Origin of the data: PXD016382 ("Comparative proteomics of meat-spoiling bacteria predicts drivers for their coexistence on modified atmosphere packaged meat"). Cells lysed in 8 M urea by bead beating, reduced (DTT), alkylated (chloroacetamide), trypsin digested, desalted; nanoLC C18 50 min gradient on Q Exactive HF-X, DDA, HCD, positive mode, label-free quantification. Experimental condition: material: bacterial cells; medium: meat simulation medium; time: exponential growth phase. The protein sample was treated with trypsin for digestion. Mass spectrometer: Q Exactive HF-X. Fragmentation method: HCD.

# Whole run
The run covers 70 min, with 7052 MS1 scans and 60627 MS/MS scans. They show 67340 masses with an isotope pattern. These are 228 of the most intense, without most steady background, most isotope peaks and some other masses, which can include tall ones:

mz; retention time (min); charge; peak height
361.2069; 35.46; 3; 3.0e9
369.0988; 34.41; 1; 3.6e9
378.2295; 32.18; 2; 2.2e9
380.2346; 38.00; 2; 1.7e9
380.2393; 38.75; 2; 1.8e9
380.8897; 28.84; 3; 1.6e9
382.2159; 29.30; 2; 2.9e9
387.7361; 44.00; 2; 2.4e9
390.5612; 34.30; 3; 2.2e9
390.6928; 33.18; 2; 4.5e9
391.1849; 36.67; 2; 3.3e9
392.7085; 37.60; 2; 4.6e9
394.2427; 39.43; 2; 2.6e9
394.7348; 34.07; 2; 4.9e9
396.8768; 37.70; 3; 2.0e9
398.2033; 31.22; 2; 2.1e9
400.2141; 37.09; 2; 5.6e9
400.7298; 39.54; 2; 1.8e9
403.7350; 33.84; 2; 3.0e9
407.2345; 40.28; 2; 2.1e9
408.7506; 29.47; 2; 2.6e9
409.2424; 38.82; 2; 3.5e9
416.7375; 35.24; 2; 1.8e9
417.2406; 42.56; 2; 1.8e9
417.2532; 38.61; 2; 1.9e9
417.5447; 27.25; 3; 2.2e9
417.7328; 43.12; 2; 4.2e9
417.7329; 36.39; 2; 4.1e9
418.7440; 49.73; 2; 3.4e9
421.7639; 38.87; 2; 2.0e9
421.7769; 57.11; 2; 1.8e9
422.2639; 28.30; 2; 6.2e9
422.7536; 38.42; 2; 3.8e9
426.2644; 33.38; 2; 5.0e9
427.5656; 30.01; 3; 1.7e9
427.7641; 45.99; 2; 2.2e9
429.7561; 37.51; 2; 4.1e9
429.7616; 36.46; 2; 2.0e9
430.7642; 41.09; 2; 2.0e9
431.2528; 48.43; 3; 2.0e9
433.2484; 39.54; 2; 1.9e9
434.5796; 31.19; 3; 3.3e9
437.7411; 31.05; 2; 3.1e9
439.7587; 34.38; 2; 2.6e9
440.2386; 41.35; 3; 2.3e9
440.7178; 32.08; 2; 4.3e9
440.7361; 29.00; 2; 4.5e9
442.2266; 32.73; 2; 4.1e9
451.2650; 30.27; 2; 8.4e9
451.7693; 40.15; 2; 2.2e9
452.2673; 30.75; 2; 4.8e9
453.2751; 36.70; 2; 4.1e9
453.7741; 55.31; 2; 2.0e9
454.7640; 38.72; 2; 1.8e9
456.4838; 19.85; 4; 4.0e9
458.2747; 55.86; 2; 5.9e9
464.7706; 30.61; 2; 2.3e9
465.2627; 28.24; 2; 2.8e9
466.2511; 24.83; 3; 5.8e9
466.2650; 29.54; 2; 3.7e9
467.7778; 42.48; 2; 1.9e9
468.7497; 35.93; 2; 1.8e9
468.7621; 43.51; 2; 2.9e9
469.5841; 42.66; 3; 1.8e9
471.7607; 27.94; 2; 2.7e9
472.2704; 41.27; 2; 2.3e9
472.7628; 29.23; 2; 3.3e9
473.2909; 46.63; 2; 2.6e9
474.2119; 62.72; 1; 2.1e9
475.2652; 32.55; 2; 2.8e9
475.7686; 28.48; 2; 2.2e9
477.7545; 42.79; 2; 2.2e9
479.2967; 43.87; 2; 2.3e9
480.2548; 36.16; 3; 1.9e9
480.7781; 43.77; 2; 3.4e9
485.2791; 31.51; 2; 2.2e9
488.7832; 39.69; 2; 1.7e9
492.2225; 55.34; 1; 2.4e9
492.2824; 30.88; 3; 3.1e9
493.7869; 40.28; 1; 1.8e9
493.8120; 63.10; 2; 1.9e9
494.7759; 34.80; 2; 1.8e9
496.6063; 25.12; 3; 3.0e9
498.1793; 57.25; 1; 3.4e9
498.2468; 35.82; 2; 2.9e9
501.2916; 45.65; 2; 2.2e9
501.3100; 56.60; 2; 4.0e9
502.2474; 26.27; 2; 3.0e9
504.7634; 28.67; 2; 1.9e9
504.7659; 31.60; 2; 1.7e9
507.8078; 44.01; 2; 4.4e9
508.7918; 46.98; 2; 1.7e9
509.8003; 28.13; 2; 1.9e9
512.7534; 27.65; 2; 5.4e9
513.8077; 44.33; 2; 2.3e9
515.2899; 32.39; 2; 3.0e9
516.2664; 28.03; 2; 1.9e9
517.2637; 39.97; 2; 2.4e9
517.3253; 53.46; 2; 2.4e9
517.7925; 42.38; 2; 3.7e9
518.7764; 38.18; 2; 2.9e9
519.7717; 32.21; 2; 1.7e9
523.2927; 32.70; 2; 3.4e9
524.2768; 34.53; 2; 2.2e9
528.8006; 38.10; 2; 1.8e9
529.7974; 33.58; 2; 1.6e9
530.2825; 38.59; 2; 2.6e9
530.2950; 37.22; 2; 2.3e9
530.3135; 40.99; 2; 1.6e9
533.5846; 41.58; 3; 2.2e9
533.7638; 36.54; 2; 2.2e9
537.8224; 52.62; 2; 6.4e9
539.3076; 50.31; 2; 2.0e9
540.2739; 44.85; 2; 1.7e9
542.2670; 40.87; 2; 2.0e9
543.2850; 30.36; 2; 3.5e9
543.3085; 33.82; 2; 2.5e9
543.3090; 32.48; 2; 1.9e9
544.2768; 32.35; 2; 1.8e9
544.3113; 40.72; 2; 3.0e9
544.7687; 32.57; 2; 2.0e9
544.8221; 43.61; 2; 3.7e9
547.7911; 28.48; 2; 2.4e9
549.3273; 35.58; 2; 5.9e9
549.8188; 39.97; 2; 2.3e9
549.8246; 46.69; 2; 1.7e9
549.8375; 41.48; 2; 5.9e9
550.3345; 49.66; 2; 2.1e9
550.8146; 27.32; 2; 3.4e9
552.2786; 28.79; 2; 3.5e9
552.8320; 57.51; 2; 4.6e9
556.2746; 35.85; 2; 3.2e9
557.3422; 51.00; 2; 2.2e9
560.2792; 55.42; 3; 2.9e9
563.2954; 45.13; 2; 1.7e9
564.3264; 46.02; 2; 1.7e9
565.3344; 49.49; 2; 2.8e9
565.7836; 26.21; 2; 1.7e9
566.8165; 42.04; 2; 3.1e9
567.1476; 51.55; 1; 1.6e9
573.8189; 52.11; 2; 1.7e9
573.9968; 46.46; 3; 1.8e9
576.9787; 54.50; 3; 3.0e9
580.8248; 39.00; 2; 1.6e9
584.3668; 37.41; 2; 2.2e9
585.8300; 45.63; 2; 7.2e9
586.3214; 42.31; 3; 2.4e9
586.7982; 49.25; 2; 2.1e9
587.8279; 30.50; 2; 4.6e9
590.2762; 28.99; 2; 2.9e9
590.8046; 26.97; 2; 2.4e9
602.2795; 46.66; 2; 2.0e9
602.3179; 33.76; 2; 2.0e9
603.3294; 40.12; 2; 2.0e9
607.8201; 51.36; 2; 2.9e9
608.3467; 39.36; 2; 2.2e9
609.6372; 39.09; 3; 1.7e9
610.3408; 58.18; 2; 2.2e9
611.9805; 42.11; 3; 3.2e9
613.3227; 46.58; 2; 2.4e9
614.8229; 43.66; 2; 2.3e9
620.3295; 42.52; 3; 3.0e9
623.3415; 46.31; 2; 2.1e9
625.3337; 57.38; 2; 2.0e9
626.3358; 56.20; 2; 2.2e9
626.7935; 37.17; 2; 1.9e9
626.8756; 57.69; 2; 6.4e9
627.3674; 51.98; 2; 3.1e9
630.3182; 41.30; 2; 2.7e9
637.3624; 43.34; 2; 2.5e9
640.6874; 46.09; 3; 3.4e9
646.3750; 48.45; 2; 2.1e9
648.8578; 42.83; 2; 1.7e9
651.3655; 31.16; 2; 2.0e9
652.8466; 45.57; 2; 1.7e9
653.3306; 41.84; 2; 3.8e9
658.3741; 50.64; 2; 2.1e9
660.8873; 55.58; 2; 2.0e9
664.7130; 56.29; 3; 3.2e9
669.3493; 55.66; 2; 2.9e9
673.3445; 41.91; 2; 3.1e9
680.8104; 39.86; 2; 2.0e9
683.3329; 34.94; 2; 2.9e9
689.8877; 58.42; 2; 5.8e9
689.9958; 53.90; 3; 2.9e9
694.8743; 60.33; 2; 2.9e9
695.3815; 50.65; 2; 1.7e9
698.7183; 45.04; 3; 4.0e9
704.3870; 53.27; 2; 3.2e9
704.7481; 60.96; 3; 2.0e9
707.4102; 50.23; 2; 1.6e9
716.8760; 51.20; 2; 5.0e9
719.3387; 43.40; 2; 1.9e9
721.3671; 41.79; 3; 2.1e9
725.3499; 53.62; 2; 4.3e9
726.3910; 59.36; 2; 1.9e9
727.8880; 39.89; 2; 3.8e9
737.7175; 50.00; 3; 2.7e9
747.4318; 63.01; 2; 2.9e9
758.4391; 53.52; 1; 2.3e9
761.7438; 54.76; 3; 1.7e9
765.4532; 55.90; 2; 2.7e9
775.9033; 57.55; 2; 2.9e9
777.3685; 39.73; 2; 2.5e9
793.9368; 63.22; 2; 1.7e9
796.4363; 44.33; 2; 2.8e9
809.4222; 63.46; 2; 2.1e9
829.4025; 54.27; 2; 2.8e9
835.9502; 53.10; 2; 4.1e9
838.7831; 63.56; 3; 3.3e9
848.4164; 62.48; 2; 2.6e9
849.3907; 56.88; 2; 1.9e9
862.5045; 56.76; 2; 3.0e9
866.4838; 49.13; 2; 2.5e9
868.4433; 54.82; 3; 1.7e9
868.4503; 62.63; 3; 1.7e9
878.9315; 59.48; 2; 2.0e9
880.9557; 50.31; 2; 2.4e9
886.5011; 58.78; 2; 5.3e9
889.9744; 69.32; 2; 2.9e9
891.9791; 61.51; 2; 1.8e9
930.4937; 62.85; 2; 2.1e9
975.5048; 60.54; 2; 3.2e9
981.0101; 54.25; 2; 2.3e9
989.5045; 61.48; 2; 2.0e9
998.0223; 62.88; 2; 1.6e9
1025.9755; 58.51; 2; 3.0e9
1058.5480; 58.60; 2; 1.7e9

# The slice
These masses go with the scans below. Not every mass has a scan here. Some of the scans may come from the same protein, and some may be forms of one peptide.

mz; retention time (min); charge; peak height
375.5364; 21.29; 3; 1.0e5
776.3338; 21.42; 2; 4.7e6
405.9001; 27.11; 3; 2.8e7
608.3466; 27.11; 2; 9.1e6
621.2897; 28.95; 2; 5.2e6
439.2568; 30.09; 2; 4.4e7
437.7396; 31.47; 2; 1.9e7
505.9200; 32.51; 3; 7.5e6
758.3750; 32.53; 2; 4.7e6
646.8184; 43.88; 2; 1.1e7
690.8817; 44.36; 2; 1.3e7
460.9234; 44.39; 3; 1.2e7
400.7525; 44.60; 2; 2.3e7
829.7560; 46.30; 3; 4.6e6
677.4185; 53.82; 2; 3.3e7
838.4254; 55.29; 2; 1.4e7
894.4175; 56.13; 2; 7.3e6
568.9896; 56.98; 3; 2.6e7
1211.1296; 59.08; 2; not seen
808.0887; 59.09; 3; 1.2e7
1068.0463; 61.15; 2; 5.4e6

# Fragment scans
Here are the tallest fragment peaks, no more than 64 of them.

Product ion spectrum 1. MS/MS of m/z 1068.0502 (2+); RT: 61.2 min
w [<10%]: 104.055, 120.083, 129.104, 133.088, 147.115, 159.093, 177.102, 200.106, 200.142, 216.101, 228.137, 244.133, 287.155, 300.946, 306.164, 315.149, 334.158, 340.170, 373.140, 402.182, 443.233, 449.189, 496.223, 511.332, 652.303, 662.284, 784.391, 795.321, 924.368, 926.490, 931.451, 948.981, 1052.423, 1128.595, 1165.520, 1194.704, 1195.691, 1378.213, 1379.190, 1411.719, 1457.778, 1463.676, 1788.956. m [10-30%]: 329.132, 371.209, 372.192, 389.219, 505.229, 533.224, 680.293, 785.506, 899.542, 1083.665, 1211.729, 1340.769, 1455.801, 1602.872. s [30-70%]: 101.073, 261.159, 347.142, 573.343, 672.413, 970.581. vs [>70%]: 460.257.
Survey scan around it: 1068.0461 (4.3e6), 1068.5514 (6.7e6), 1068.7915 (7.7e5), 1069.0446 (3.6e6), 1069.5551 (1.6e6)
Ions assigned: 101.073 (imm. Q); 104.055 (imm. M); 120.083 (imm. F); 129.104 (y1-18); 147.115 (y1); 159.093 (imm. W); 200.106 (internal-AQ); 200.142 (internal-NI-28); 216.101 (internal-SQ); 228.137 (internal-NI); 244.133 (y2-17); 261.159 (y2); 287.155 (internal-QW-28); 306.164 (internal-WF-28); 315.149 (internal-QW); 329.132 (b3-18); 334.158 (internal-WF); 347.142 (b3); 371.209 (y3-18); 372.192 (y3-17); 373.140 (internal-DEQ); 389.219 (y3); 402.182 (internal-SQW); 443.233 (y4-17); 449.189 (internal-WFD); 460.257 (y4); 505.229 (a4); 533.224 (b4); 573.343 (y5); 652.303 (a5); 662.284 (b5-18); 672.413 (y6); 680.293 (b5); 795.321 (b6); 899.542 (y8); 924.368 (b7); 970.581 (y9); 1052.423 (b8); 1083.665 (y10); 1165.520 (b9); 1194.704 (y11-17); 1211.729 (y11); 1340.769 (y12); 1455.801 (y13); 1463.676 (b12); 1602.872 (y14); 1788.956 (y15)
Proposed peptide: MSQWFDEQLANIVIAQNK - high, 99%

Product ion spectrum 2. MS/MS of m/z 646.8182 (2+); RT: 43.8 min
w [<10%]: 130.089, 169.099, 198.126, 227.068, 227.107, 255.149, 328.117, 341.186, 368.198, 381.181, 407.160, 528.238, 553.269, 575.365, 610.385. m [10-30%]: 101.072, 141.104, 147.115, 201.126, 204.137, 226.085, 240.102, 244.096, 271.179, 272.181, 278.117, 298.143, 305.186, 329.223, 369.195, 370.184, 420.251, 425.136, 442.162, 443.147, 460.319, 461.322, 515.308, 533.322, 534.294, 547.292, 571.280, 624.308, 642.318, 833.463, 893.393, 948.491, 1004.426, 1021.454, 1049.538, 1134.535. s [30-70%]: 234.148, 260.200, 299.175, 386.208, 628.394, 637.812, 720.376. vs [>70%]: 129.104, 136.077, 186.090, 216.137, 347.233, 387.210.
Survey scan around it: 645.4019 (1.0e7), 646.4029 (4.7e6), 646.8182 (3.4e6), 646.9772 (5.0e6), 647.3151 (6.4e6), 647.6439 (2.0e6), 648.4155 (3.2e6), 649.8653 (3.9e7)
Ions assigned: 101.072 (a1); 129.104 (y1-18); 130.089 (y1-17); 147.115 (y1); 216.137 (y2-18); 226.085 (b2-18); 227.068 (b2-17); 234.148 (y2); 244.096 (b2); 328.117 (b3-17); 420.251 (y4); 442.162 (b4-18); 443.147 (b4-17); 534.294 (y5); 637.812 (p-18^2); 720.376 (y6); 833.463 (y7); 948.491 (y8); 1049.538 (y9)
Proposed peptide: QDTDIWNSVSK - high, 99%

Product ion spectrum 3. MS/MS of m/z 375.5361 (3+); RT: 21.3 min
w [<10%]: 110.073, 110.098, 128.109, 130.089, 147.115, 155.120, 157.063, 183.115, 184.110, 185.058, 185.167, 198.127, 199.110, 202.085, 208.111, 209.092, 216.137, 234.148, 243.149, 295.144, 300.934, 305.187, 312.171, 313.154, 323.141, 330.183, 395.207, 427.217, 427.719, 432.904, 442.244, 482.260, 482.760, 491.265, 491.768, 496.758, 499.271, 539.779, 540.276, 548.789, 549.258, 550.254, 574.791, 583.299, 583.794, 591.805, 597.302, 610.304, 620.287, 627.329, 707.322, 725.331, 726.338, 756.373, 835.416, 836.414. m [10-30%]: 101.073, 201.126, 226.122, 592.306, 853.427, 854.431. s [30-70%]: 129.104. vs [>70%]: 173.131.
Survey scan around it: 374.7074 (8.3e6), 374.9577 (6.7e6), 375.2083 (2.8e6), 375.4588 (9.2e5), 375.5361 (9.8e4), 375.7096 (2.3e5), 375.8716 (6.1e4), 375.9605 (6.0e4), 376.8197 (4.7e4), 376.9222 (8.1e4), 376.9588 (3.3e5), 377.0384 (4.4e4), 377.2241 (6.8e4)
Ions assigned: none
Proposed peptide: unassigned

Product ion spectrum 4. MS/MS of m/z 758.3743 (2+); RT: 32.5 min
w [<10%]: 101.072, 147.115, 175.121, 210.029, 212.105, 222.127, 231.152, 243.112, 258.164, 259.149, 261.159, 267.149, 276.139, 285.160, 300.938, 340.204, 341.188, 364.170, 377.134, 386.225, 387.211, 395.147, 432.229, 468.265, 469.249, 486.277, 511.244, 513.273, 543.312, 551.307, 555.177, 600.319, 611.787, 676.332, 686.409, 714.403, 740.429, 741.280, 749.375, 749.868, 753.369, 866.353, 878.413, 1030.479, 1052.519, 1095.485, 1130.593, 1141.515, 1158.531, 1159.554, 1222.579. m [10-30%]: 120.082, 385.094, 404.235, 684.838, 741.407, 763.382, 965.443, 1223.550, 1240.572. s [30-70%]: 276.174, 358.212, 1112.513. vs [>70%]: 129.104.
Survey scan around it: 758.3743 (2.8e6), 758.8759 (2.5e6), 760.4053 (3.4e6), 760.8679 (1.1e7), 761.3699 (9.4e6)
Ions assigned: 101.072 (imm. Q); 120.082 (imm. F); 129.104 (y1-18); 147.115 (y1); 212.105 (internal-PN); 243.112 (internal-NQ); 258.164 (b2-18); 259.149 (b2-17); 261.159 (y2); 276.139 (internal-QF); 276.174 (b2); 340.204 (y3-18); 341.188 (y3-17); 358.212 (y3); 386.225 (b3-18); 387.211 (b3-17); 404.235 (b3); 468.265 (y4-18); 469.249 (y4-17); 486.277 (y4); 551.307 (b4); 600.319 (y5); 611.787 (y10-18^2); 676.332 (y11-17^2); 684.838 (y11^2); 749.375 (p-18^2); 749.868 (p-17^2); 753.369 (b6); 763.382 (y6); 878.413 (y7); 965.443 (y8); 1030.479 (b8); 1095.485 (y9-17); 1112.513 (y9); 1141.515 (b9-17); 1158.531 (b9); 1222.579 (y10-18); 1223.550 (y10-17); 1240.572 (y10)
Proposed peptide: FKQFSDYNQPNK - high, 99%

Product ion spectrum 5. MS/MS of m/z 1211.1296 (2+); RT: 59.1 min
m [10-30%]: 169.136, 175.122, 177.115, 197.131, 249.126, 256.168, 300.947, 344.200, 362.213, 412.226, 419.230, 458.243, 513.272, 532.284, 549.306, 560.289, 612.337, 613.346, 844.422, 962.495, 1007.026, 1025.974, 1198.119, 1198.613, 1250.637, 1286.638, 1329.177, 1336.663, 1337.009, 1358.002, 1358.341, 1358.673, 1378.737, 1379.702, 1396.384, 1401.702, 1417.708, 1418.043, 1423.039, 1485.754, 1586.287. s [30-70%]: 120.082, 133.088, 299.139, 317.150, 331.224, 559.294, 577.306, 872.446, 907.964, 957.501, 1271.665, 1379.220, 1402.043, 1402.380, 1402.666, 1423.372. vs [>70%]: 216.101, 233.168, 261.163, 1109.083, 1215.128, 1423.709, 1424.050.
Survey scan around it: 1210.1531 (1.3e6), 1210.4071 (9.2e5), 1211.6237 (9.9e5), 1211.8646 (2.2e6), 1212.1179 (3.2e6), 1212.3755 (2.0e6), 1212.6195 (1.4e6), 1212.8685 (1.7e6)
Ions assigned: 120.082 (imm. F); 256.168 (b3); 419.230 (y4); 612.337 (b7)
Proposed peptide: ALAAGDIDINAFQHYAFLAASNK - low, 60%

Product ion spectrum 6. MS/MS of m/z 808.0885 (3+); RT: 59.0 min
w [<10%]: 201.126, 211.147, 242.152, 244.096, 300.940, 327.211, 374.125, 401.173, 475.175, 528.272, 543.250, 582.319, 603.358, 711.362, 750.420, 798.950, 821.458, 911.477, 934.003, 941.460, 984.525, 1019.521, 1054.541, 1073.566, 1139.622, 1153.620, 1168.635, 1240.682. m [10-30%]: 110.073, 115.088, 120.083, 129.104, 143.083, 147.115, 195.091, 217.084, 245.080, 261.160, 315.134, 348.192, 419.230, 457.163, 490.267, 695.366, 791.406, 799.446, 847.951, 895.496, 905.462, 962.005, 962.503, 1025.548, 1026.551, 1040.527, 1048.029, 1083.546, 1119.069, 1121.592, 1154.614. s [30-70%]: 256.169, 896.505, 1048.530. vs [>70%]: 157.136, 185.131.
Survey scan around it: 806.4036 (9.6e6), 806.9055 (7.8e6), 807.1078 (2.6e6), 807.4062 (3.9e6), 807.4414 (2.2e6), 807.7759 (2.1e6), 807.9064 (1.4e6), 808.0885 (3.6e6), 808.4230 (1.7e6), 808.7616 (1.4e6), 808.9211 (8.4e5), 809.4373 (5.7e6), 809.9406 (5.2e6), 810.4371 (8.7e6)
Ions assigned: 110.073 (imm. H); 115.088 (internal-AA-28); 120.083 (imm. F); 129.104 (y1-18); 143.083 (internal-AA); 147.115 (y1); 157.136 (a2); 185.131 (b2); 244.096 (internal-AGD); 256.169 (b3); 261.160 (y2); 315.134 (internal-AAGD); 327.211 (b4); 348.192 (y3); 401.173 (internal-GDID); 419.230 (y4); 490.267 (y5); 603.358 (y6); 750.420 (y7); 791.406 (y14^2); 821.458 (y8); 847.951 (y15^2); 905.462 (y16^2); 962.005 (y17^2); 962.503 (y17^2 iso1); 984.525 (y9); 1019.521 (y18^2); 1025.548 (b11); 1026.551 (b11 iso1); 1048.029 (y19^2); 1048.530 (y19^2 iso1); 1083.546 (y20^2); 1119.069 (y21^2); 1121.592 (y10)
Proposed peptide: ALAAGDIDINAFQHYAFLAASNK picked at isotope +1 - high, 99%

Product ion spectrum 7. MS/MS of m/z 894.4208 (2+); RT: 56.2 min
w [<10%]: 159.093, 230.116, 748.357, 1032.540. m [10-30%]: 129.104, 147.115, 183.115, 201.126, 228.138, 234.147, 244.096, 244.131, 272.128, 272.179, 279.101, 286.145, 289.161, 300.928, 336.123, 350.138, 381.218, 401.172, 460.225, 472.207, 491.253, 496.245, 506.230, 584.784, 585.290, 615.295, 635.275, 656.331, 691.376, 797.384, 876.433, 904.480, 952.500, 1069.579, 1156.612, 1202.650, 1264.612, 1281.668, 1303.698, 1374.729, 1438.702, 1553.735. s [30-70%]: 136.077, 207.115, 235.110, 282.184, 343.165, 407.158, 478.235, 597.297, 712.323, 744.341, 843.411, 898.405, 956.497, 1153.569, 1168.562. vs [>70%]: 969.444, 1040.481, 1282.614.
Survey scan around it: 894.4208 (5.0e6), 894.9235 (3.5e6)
Ions assigned: 129.104 (y1-18); 136.077 (imm. Y); 147.115 (y1); 159.093 (imm. W); 207.115 (a2); 234.147 (y2); 235.110 (b2); 272.128 (internal-DGV); 279.101 (internal-YD); 286.145 (internal-GVE); 336.123 (internal-YDG); 350.138 (b3); 381.218 (y3); 401.172 (internal-DGVE); 407.158 (b4); 478.235 (y4-18); 496.245 (y4); 506.230 (b5); 597.297 (y5); 635.275 (b6); 712.323 (y6); 748.357 (b7); 898.405 (y7); 969.444 (y8); 1040.481 (y9); 1153.569 (y10); 1282.614 (y11); 1438.702 (y13); 1553.735 (y14)
Proposed peptide: AYDGVELAAWDTDFSK - high, 99%

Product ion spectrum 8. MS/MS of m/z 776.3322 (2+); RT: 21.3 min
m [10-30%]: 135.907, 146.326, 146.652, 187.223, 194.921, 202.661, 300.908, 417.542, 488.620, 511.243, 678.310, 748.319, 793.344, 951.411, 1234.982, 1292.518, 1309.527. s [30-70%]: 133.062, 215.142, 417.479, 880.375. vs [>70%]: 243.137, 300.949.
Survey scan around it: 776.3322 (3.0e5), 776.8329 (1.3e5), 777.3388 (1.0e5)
Ions assigned: 133.062 (y1); 215.142 (a2); 243.137 (b2); 678.310 (y6); 793.344 (y7); 880.375 (y8); 951.411 (y9); 1309.527 (y12)
Proposed peptide: IEENDASDNKTSDN - fairly high, 90%

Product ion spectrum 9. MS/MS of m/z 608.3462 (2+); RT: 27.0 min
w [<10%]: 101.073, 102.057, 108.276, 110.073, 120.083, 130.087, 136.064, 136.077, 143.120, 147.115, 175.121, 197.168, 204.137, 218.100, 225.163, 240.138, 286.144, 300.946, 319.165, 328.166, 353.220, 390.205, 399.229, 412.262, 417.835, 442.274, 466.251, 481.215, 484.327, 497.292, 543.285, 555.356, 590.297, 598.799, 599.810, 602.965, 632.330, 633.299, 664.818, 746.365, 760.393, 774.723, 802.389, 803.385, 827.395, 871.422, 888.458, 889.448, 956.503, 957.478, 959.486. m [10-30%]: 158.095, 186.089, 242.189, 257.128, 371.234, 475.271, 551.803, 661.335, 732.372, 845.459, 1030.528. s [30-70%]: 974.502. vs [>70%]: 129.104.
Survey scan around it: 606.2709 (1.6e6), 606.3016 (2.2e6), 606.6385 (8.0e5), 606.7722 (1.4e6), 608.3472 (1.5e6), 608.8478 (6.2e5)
Ions assigned: 101.073 (imm. Q); 102.057 (imm. E); 158.095 (y1-17); 175.121 (y1); 225.163 (b2-17); 242.189 (b2); 353.220 (b3-18); 371.234 (b3); 442.274 (internal-KELA); 475.271 (y4); 543.285 (y10-17^2); 551.803 (y10^2); 555.356 (b5); 590.297 (y5); 661.335 (y6); 732.372 (y7); 845.459 (y8); 957.478 (y9-17); 974.502 (y9)
Proposed peptide: IKELAADQTAR - high, 99%

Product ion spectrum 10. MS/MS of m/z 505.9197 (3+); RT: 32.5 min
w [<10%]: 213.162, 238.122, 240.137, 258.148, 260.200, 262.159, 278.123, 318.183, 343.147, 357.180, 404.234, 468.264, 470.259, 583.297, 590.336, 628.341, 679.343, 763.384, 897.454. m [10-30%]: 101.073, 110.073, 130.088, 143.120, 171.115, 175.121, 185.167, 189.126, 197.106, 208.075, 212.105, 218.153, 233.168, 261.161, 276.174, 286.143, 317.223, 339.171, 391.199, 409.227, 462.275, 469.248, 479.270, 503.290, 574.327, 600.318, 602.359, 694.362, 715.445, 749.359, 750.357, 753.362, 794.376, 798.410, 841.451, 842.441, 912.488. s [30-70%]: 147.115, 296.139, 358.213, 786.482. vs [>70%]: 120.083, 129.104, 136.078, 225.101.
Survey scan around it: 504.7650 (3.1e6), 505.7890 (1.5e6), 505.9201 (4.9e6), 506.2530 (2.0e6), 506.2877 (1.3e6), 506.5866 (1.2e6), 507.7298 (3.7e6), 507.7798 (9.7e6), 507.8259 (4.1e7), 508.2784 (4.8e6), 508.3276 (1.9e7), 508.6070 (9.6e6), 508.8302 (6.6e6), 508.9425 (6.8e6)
Same neutral mass as scan 4, in a different charge state and at about the same time. The peaks in common include that scan's b2, b3, b6, y1, y2, y3, y5 and y6.
Ions assigned: 101.073 (imm. Q); 120.083 (imm. F); 129.104 (y1-18); 130.088 (y1-17); 136.078 (imm. Y); 147.115 (y1); 261.161 (y2); 276.174 (b2); 358.213 (y3); 404.234 (b3); 468.264 (y4-18); 469.248 (y4-17); 583.297 (y5-17); 600.318 (y5); 753.362 (b6); 763.384 (y6)
Proposed peptide: FKQFSDYNQPNK - high, 99%

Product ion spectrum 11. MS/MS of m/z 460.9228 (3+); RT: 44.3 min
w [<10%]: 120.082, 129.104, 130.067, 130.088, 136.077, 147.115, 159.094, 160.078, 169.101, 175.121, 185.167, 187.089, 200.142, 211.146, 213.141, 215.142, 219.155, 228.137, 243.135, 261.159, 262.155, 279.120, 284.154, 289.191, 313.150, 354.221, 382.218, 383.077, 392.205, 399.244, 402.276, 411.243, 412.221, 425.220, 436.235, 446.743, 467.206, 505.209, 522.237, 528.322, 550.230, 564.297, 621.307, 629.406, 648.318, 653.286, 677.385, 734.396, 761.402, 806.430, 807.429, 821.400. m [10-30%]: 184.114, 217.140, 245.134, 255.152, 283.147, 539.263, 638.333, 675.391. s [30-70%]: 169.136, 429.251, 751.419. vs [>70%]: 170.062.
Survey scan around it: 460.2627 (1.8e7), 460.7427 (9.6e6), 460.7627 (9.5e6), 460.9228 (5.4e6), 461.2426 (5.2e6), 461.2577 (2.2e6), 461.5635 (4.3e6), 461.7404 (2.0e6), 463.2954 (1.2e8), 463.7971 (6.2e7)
Ions assigned: 129.104 (y1-18); 130.088 (y1-17); 147.115 (y1); 159.094 (imm. W); 200.142 (y2-18); 289.191 (y3); 402.276 (y4); 467.206 (b4); 629.406 (y6); 653.286 (b5)
Proposed peptide: NSHQWVNIIAAK - fairly high, 90%
Another precursor seems to contribute: LMFVPANK, charge 2, m/z 460.26; its peaks: 245.134 (b2); 261.159 (y2); 392.205 (b3); 429.251 (y4); 528.322 (y5); 675.391 (y6); 806.430 (y7)

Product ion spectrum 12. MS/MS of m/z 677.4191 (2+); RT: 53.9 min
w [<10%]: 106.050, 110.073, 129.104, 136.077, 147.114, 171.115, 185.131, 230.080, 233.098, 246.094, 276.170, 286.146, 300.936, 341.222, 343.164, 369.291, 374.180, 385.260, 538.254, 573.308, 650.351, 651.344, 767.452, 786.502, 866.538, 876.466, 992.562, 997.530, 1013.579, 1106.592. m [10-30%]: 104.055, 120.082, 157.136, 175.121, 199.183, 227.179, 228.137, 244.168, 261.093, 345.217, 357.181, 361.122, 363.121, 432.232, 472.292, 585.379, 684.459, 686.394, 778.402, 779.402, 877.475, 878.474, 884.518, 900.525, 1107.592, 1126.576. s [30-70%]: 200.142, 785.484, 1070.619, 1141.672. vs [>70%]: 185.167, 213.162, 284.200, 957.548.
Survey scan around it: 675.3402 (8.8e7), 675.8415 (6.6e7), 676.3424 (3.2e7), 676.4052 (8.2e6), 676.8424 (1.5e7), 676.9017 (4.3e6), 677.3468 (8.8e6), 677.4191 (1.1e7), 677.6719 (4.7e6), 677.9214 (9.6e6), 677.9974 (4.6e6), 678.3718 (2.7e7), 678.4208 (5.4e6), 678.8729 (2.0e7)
Ions assigned: 157.136 (internal-AI-28); 171.115 (internal-VA); 175.121 (y1); 185.131 (internal-AI); 185.167 (a2); 213.162 (b2); 284.200 (b3); 341.222 (internal-VAIG); 357.181 (internal-AIGD); 385.260 (y3); 472.292 (y4); 585.379 (y5); 900.525 (y8); 957.548 (y9); 1141.672 (y11)
Proposed peptide: IVAIGDTVISPIR - high, 99%

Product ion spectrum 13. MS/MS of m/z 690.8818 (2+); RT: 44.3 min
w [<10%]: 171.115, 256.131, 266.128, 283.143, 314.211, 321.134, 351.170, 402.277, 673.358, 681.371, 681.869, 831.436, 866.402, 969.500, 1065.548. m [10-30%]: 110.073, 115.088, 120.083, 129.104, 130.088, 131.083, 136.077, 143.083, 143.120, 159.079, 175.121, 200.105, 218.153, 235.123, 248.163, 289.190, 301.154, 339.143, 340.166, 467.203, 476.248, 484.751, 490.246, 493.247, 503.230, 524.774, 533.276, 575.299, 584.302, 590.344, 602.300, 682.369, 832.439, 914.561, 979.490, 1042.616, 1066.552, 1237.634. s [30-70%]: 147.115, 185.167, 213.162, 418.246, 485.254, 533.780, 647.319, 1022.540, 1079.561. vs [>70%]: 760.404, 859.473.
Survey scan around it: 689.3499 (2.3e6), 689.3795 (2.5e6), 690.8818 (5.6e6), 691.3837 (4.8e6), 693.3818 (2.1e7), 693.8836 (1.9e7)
The same neutral mass as scan 11, at another charge and at about the same time. Recurring here: that scan's b4, y1, y3 and y4.
Ions assigned: 110.073 (imm. H); 129.104 (y1-18); 130.088 (y1-17); 147.115 (y1); 218.153 (y2); 289.190 (y3); 321.134 (b3-18); 339.143 (b3); 402.277 (y4); 467.203 (b4); 490.246 (b8^2); 590.344 (y10^2); 681.869 (p-18^2); 682.369 (p-17^2); 866.402 (b7); 914.561 (y8); 979.490 (b8); 1042.616 (y9)
Proposed peptide: NSHQWVNIIAAK - high, 99%

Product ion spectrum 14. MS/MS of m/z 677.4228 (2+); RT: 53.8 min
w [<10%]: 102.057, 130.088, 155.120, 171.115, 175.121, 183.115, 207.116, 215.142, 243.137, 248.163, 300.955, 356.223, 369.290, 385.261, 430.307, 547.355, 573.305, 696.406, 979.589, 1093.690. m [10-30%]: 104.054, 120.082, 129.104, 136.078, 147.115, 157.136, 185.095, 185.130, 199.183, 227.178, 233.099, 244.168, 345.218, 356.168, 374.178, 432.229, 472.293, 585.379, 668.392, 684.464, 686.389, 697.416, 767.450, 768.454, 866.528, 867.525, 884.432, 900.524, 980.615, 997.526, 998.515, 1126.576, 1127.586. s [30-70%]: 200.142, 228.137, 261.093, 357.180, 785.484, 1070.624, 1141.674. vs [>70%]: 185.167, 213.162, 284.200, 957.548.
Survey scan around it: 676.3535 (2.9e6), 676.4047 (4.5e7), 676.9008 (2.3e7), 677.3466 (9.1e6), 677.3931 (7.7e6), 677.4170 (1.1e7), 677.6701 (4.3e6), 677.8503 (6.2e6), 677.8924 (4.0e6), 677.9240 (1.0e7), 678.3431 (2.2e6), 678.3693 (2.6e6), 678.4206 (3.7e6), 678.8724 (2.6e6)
Same precursor as scan 12 and at about the same time. The peaks in common include that scan's b3, y1, y3, y4, y5, y8, y9 and y11.
Ions assigned: 157.136 (internal-AI-28); 171.115 (internal-VA); 175.121 (y1); 185.095 (internal-SP); 185.130 (internal-AI); 185.167 (a2); 213.162 (b2); 284.200 (b3); 357.180 (internal-AIGD); 385.261 (y3); 472.293 (y4); 585.379 (y5); 900.524 (y8); 957.548 (y9); 1070.624 (y10); 1141.674 (y11)
Proposed peptide: IVAIGDTVISPIR - fairly high, 90%

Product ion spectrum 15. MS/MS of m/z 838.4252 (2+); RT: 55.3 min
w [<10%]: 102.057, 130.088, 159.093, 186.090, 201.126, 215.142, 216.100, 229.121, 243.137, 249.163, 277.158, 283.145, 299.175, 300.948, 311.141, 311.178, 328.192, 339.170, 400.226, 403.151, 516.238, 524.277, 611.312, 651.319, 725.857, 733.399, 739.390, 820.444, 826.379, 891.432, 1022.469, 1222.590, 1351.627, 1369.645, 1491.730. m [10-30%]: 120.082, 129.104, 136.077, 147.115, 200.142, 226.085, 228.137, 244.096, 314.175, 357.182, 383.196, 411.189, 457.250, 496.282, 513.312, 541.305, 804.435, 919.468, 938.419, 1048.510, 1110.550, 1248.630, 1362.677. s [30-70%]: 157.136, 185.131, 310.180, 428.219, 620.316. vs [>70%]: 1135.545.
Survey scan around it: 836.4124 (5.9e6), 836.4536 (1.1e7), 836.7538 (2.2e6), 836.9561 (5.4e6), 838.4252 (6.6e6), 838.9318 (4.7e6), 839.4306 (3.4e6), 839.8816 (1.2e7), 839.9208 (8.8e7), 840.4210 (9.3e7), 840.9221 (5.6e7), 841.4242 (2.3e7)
Ions assigned: 102.057 (imm. E); 120.082 (imm. F); 129.104 (y1-18); 130.088 (y1-17); 136.077 (imm. Y); 147.115 (y1); 157.136 (a2); 185.131 (b2); 200.142 (internal-NI-28); 201.126 (internal-IS); 215.142 (internal-LE-28); 216.100 (internal-EN-28); 226.085 (internal-EN-18); 228.137 (internal-NI); 243.137 (internal-LE); 244.096 (internal-EN); 249.163 (internal-IY-28); 277.158 (internal-IY); 283.145 (internal-YF-28); 310.180 (y2); 311.141 (internal-YF); 314.175 (b3); 339.170 (internal-LEN-18); 357.182 (internal-LEN); 400.226 (a4); 403.151 (internal-SEDA); 411.189 (b4-17); 428.219 (b4); 457.250 (y3); 513.312 (a5); 524.277 (b5-17); 541.305 (b5); 611.312 (b6-17); 620.316 (y4); 733.399 (y5); 804.435 (y6); 919.468 (y7); 1048.510 (y8); 1135.545 (y9); 1248.630 (y10); 1362.677 (y11); 1491.730 (y12)
Proposed peptide: ALENISEDAIYFYK - high, 99%

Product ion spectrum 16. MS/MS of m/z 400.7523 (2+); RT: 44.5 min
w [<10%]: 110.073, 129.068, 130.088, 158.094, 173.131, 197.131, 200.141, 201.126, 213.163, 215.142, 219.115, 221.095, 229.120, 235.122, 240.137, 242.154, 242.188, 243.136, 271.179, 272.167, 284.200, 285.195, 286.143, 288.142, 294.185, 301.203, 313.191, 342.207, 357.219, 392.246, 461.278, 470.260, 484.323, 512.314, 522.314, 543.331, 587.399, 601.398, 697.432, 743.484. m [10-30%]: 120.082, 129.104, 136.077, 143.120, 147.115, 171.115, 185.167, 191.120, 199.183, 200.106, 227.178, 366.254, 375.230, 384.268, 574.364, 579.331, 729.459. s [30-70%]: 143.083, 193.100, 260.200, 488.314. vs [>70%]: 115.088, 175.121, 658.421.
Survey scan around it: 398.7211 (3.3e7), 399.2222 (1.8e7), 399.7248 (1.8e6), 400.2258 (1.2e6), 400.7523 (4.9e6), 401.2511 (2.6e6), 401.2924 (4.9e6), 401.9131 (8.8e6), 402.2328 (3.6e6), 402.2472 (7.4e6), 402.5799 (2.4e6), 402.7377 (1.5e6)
Ions assigned: 115.088 (a2); 129.068 (internal-AG); 129.104 (y1-18); 130.088 (y1-17); 143.083 (b2); 143.120 (internal-GL-28); 147.115 (y1); 171.115 (internal-GL); 199.183 (internal-LI-28); 200.106 (b3); 201.126 (internal-ID-28); 227.178 (internal-LI); 229.120 (internal-ID); 242.154 (internal-AGL); 242.188 (y2-18); 260.200 (y2); 284.200 (internal-GLI); 285.195 (a4); 301.203 (y5^2); 313.191 (b4); 342.207 (internal-LID); 357.219 (y3-18); 375.230 (y3); 488.314 (y4); 601.398 (y5); 658.421 (y6); 729.459 (y7)
Proposed peptide: AAGLIDLK - high, 99%

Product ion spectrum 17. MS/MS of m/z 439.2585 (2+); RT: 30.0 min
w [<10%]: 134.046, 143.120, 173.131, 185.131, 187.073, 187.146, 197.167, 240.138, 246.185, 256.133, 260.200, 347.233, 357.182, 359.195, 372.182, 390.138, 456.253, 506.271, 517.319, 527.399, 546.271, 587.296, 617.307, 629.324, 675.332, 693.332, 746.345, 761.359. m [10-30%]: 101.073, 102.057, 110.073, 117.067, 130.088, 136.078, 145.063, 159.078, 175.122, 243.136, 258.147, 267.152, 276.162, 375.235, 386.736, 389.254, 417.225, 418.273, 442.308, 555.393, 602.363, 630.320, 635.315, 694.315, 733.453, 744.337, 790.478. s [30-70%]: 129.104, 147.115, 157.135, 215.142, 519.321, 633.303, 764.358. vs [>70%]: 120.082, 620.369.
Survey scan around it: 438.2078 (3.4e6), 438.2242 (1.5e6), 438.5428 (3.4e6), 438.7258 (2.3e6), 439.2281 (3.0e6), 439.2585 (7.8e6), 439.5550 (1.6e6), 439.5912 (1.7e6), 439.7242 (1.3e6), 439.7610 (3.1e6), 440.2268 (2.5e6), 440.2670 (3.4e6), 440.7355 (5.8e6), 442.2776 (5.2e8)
Ions assigned: 117.067 (a2); 129.104 (y1-18); 130.088 (y1-17); 145.063 (b2); 147.115 (y1); 240.138 (b3-18); 246.185 (y2); 258.147 (b3); 347.233 (y3); 359.195 (b4); 386.736 (y8-18^2); 418.273 (y4); 519.321 (y5); 602.363 (y6-18); 620.369 (y6); 733.453 (y7); 790.478 (y8)
Proposed peptide: SGLTTATVK - high, 99%

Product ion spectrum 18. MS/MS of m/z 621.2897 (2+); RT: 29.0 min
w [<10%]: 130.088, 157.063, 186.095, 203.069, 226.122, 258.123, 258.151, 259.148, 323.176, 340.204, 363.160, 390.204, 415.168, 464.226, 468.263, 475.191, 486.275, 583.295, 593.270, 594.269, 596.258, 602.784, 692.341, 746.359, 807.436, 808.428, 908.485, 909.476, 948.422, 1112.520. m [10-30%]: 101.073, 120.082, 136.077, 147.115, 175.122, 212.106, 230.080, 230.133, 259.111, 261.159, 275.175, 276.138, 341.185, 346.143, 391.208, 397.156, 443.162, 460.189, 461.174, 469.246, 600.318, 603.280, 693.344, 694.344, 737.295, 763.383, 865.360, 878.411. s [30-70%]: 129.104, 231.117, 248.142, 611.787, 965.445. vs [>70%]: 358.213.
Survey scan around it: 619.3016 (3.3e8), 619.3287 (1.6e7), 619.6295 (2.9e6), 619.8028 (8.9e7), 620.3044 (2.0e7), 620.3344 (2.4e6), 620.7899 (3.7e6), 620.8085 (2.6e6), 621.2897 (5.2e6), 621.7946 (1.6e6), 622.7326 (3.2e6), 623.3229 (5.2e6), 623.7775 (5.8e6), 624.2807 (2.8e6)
Ions assigned: 101.073 (a1); 120.082 (imm. F); 129.104 (y1-18); 130.088 (y1-17); 136.077 (imm. Y); 147.115 (y1); 203.069 (internal-SD); 212.106 (internal-PN); 226.122 (internal-QP); 248.142 (a2); 259.111 (b2-17); 261.159 (y2); 276.138 (b2); 340.204 (y3-18); 341.185 (y3-17); 346.143 (b3-17); 358.213 (y3); 460.189 (b4-18); 461.174 (b4-17); 468.263 (y4-18); 469.246 (y4-17); 486.275 (y4); 583.295 (y5-17); 600.318 (y5); 611.787 (p-18^2); 737.295 (b6-18); 746.359 (y6-17); 763.383 (y6); 865.360 (b7-18); 878.411 (y7); 948.422 (y8-17); 965.445 (y8); 1112.520 (y9)
Proposed peptide: QFSDYNQPNK picked at isotope +1 - high, 99%

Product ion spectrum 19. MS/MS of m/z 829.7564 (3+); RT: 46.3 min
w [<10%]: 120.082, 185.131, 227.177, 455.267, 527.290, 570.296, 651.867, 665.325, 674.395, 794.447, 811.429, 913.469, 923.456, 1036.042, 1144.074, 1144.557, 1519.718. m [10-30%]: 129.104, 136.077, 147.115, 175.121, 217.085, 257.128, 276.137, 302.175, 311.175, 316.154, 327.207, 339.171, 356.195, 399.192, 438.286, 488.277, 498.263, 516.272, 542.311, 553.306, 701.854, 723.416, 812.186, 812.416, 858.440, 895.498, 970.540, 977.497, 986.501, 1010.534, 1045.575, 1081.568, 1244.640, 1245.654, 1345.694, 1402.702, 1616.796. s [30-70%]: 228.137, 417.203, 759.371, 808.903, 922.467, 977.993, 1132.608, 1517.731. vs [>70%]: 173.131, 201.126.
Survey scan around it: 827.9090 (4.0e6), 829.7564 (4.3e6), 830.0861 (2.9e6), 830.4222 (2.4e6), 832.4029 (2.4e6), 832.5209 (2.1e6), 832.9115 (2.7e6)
Ions assigned: 129.104 (y1-18); 136.077 (imm. Y); 147.115 (y1); 173.131 (a2); 201.126 (b2); 217.085 (internal-TD); 228.137 (internal-VQ); 257.128 (internal-QGA); 302.175 (b3); 316.154 (internal-TDV); 327.207 (internal-GAVV); 356.195 (internal-VQGA); 399.192 (b4-18); 417.203 (b4); 488.277 (a5); 498.263 (b5-18); 516.272 (b5); 553.306 (y4); 701.854 (y13^2); 723.416 (y6); 759.371 (y14^2); 794.447 (y7); 808.903 (y15^2); 858.440 (y16^2); 895.498 (y8); 913.469 (y18-18^2); 922.467 (y18^2); 970.540 (b10); 977.497 (y19-18^2); 977.993 (y19-17^2); 986.501 (y19^2); 1010.534 (y9); 1036.042 (y20^2); 1081.568 (y10); 1144.074 (y22^2); 1244.640 (y11); 1245.654 (y11 iso1); 1345.694 (y12); 1402.702 (y13); 1517.731 (y14); 1616.796 (y15)
Proposed peptide: SLTDVQGAVVN[Deamidated]GTYADTAGLDYKK - high, 99%

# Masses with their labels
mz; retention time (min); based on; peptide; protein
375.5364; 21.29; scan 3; unassigned; -
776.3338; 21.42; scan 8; IEENDASDNKTSDN; Uncharacterized protein (A0AB35G1T8)
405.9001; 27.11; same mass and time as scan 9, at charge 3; IKELAADQTAR; Lipoprotein (A0AB35G169)
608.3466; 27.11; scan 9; IKELAADQTAR; Lipoprotein (A0AB35G169)
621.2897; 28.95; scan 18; QFSDYNQPNK picked at isotope +1; Lipoprotein (A0AB35G169)
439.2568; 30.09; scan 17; SGLTTATVK; Lipoprotein (A0AB35G169)
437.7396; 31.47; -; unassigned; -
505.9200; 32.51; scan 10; FKQFSDYNQPNK; Lipoprotein (A0AB35G169)
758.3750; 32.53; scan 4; FKQFSDYNQPNK; Lipoprotein (A0AB35G169)
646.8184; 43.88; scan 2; QDTDIWNSVSK; Lipoprotein (A0AB35G169)
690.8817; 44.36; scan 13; NSHQWVNIIAAK; Lipoprotein (A0AB35G169)
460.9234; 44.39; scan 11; NSHQWVNIIAAK; Lipoprotein (A0AB35G169)
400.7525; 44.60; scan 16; AAGLIDLK; Lipoprotein (A0AB35G169)
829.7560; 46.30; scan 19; SLTDVQGAVVN[Deamidated]GTYADTAGLDYKK; Lipoprotein (A0AB35G169)
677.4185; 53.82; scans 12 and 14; IVAIGDTVISPIR; Lipoprotein (A0AB35G169)
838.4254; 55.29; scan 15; ALENISEDAIYFYK; Uncharacterized protein (A0AB35G1T8)
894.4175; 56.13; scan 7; AYDGVELAAWDTDFSK; Lipoprotein (A0AB35G169)
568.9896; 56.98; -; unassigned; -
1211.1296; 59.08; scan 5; ALAAGDIDINAFQHYAFLAASNK (uncertain); Lipoprotein (A0AB35G169), if the peptide is right
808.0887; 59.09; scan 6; ALAAGDIDINAFQHYAFLAASNK picked at isotope +1; Lipoprotein (A0AB35G169)
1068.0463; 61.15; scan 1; MSQWFDEQLANIVIAQNK; Uncharacterized protein (A0AB35G1T8)

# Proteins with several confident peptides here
- Scans 1, 8 and 15: 3 peptides of Uncharacterized protein (KII88_09540, A0AB35G1T8). These scans cover residues 8-21 and 134-165 of its 165 residues.
- Scans 2, 4, 6, 7, 9, 10, 11, 12, 13, 14, 16, 17, 18 and 19: 11 peptides of Lipoprotein (KII88_09385, A0AB35G169). These scans cover residues 48-58, 70-104, 110-122, 158-174, 185-219, 229-240 and 268-283 of its 283 residues. Scan 5 may belong here too.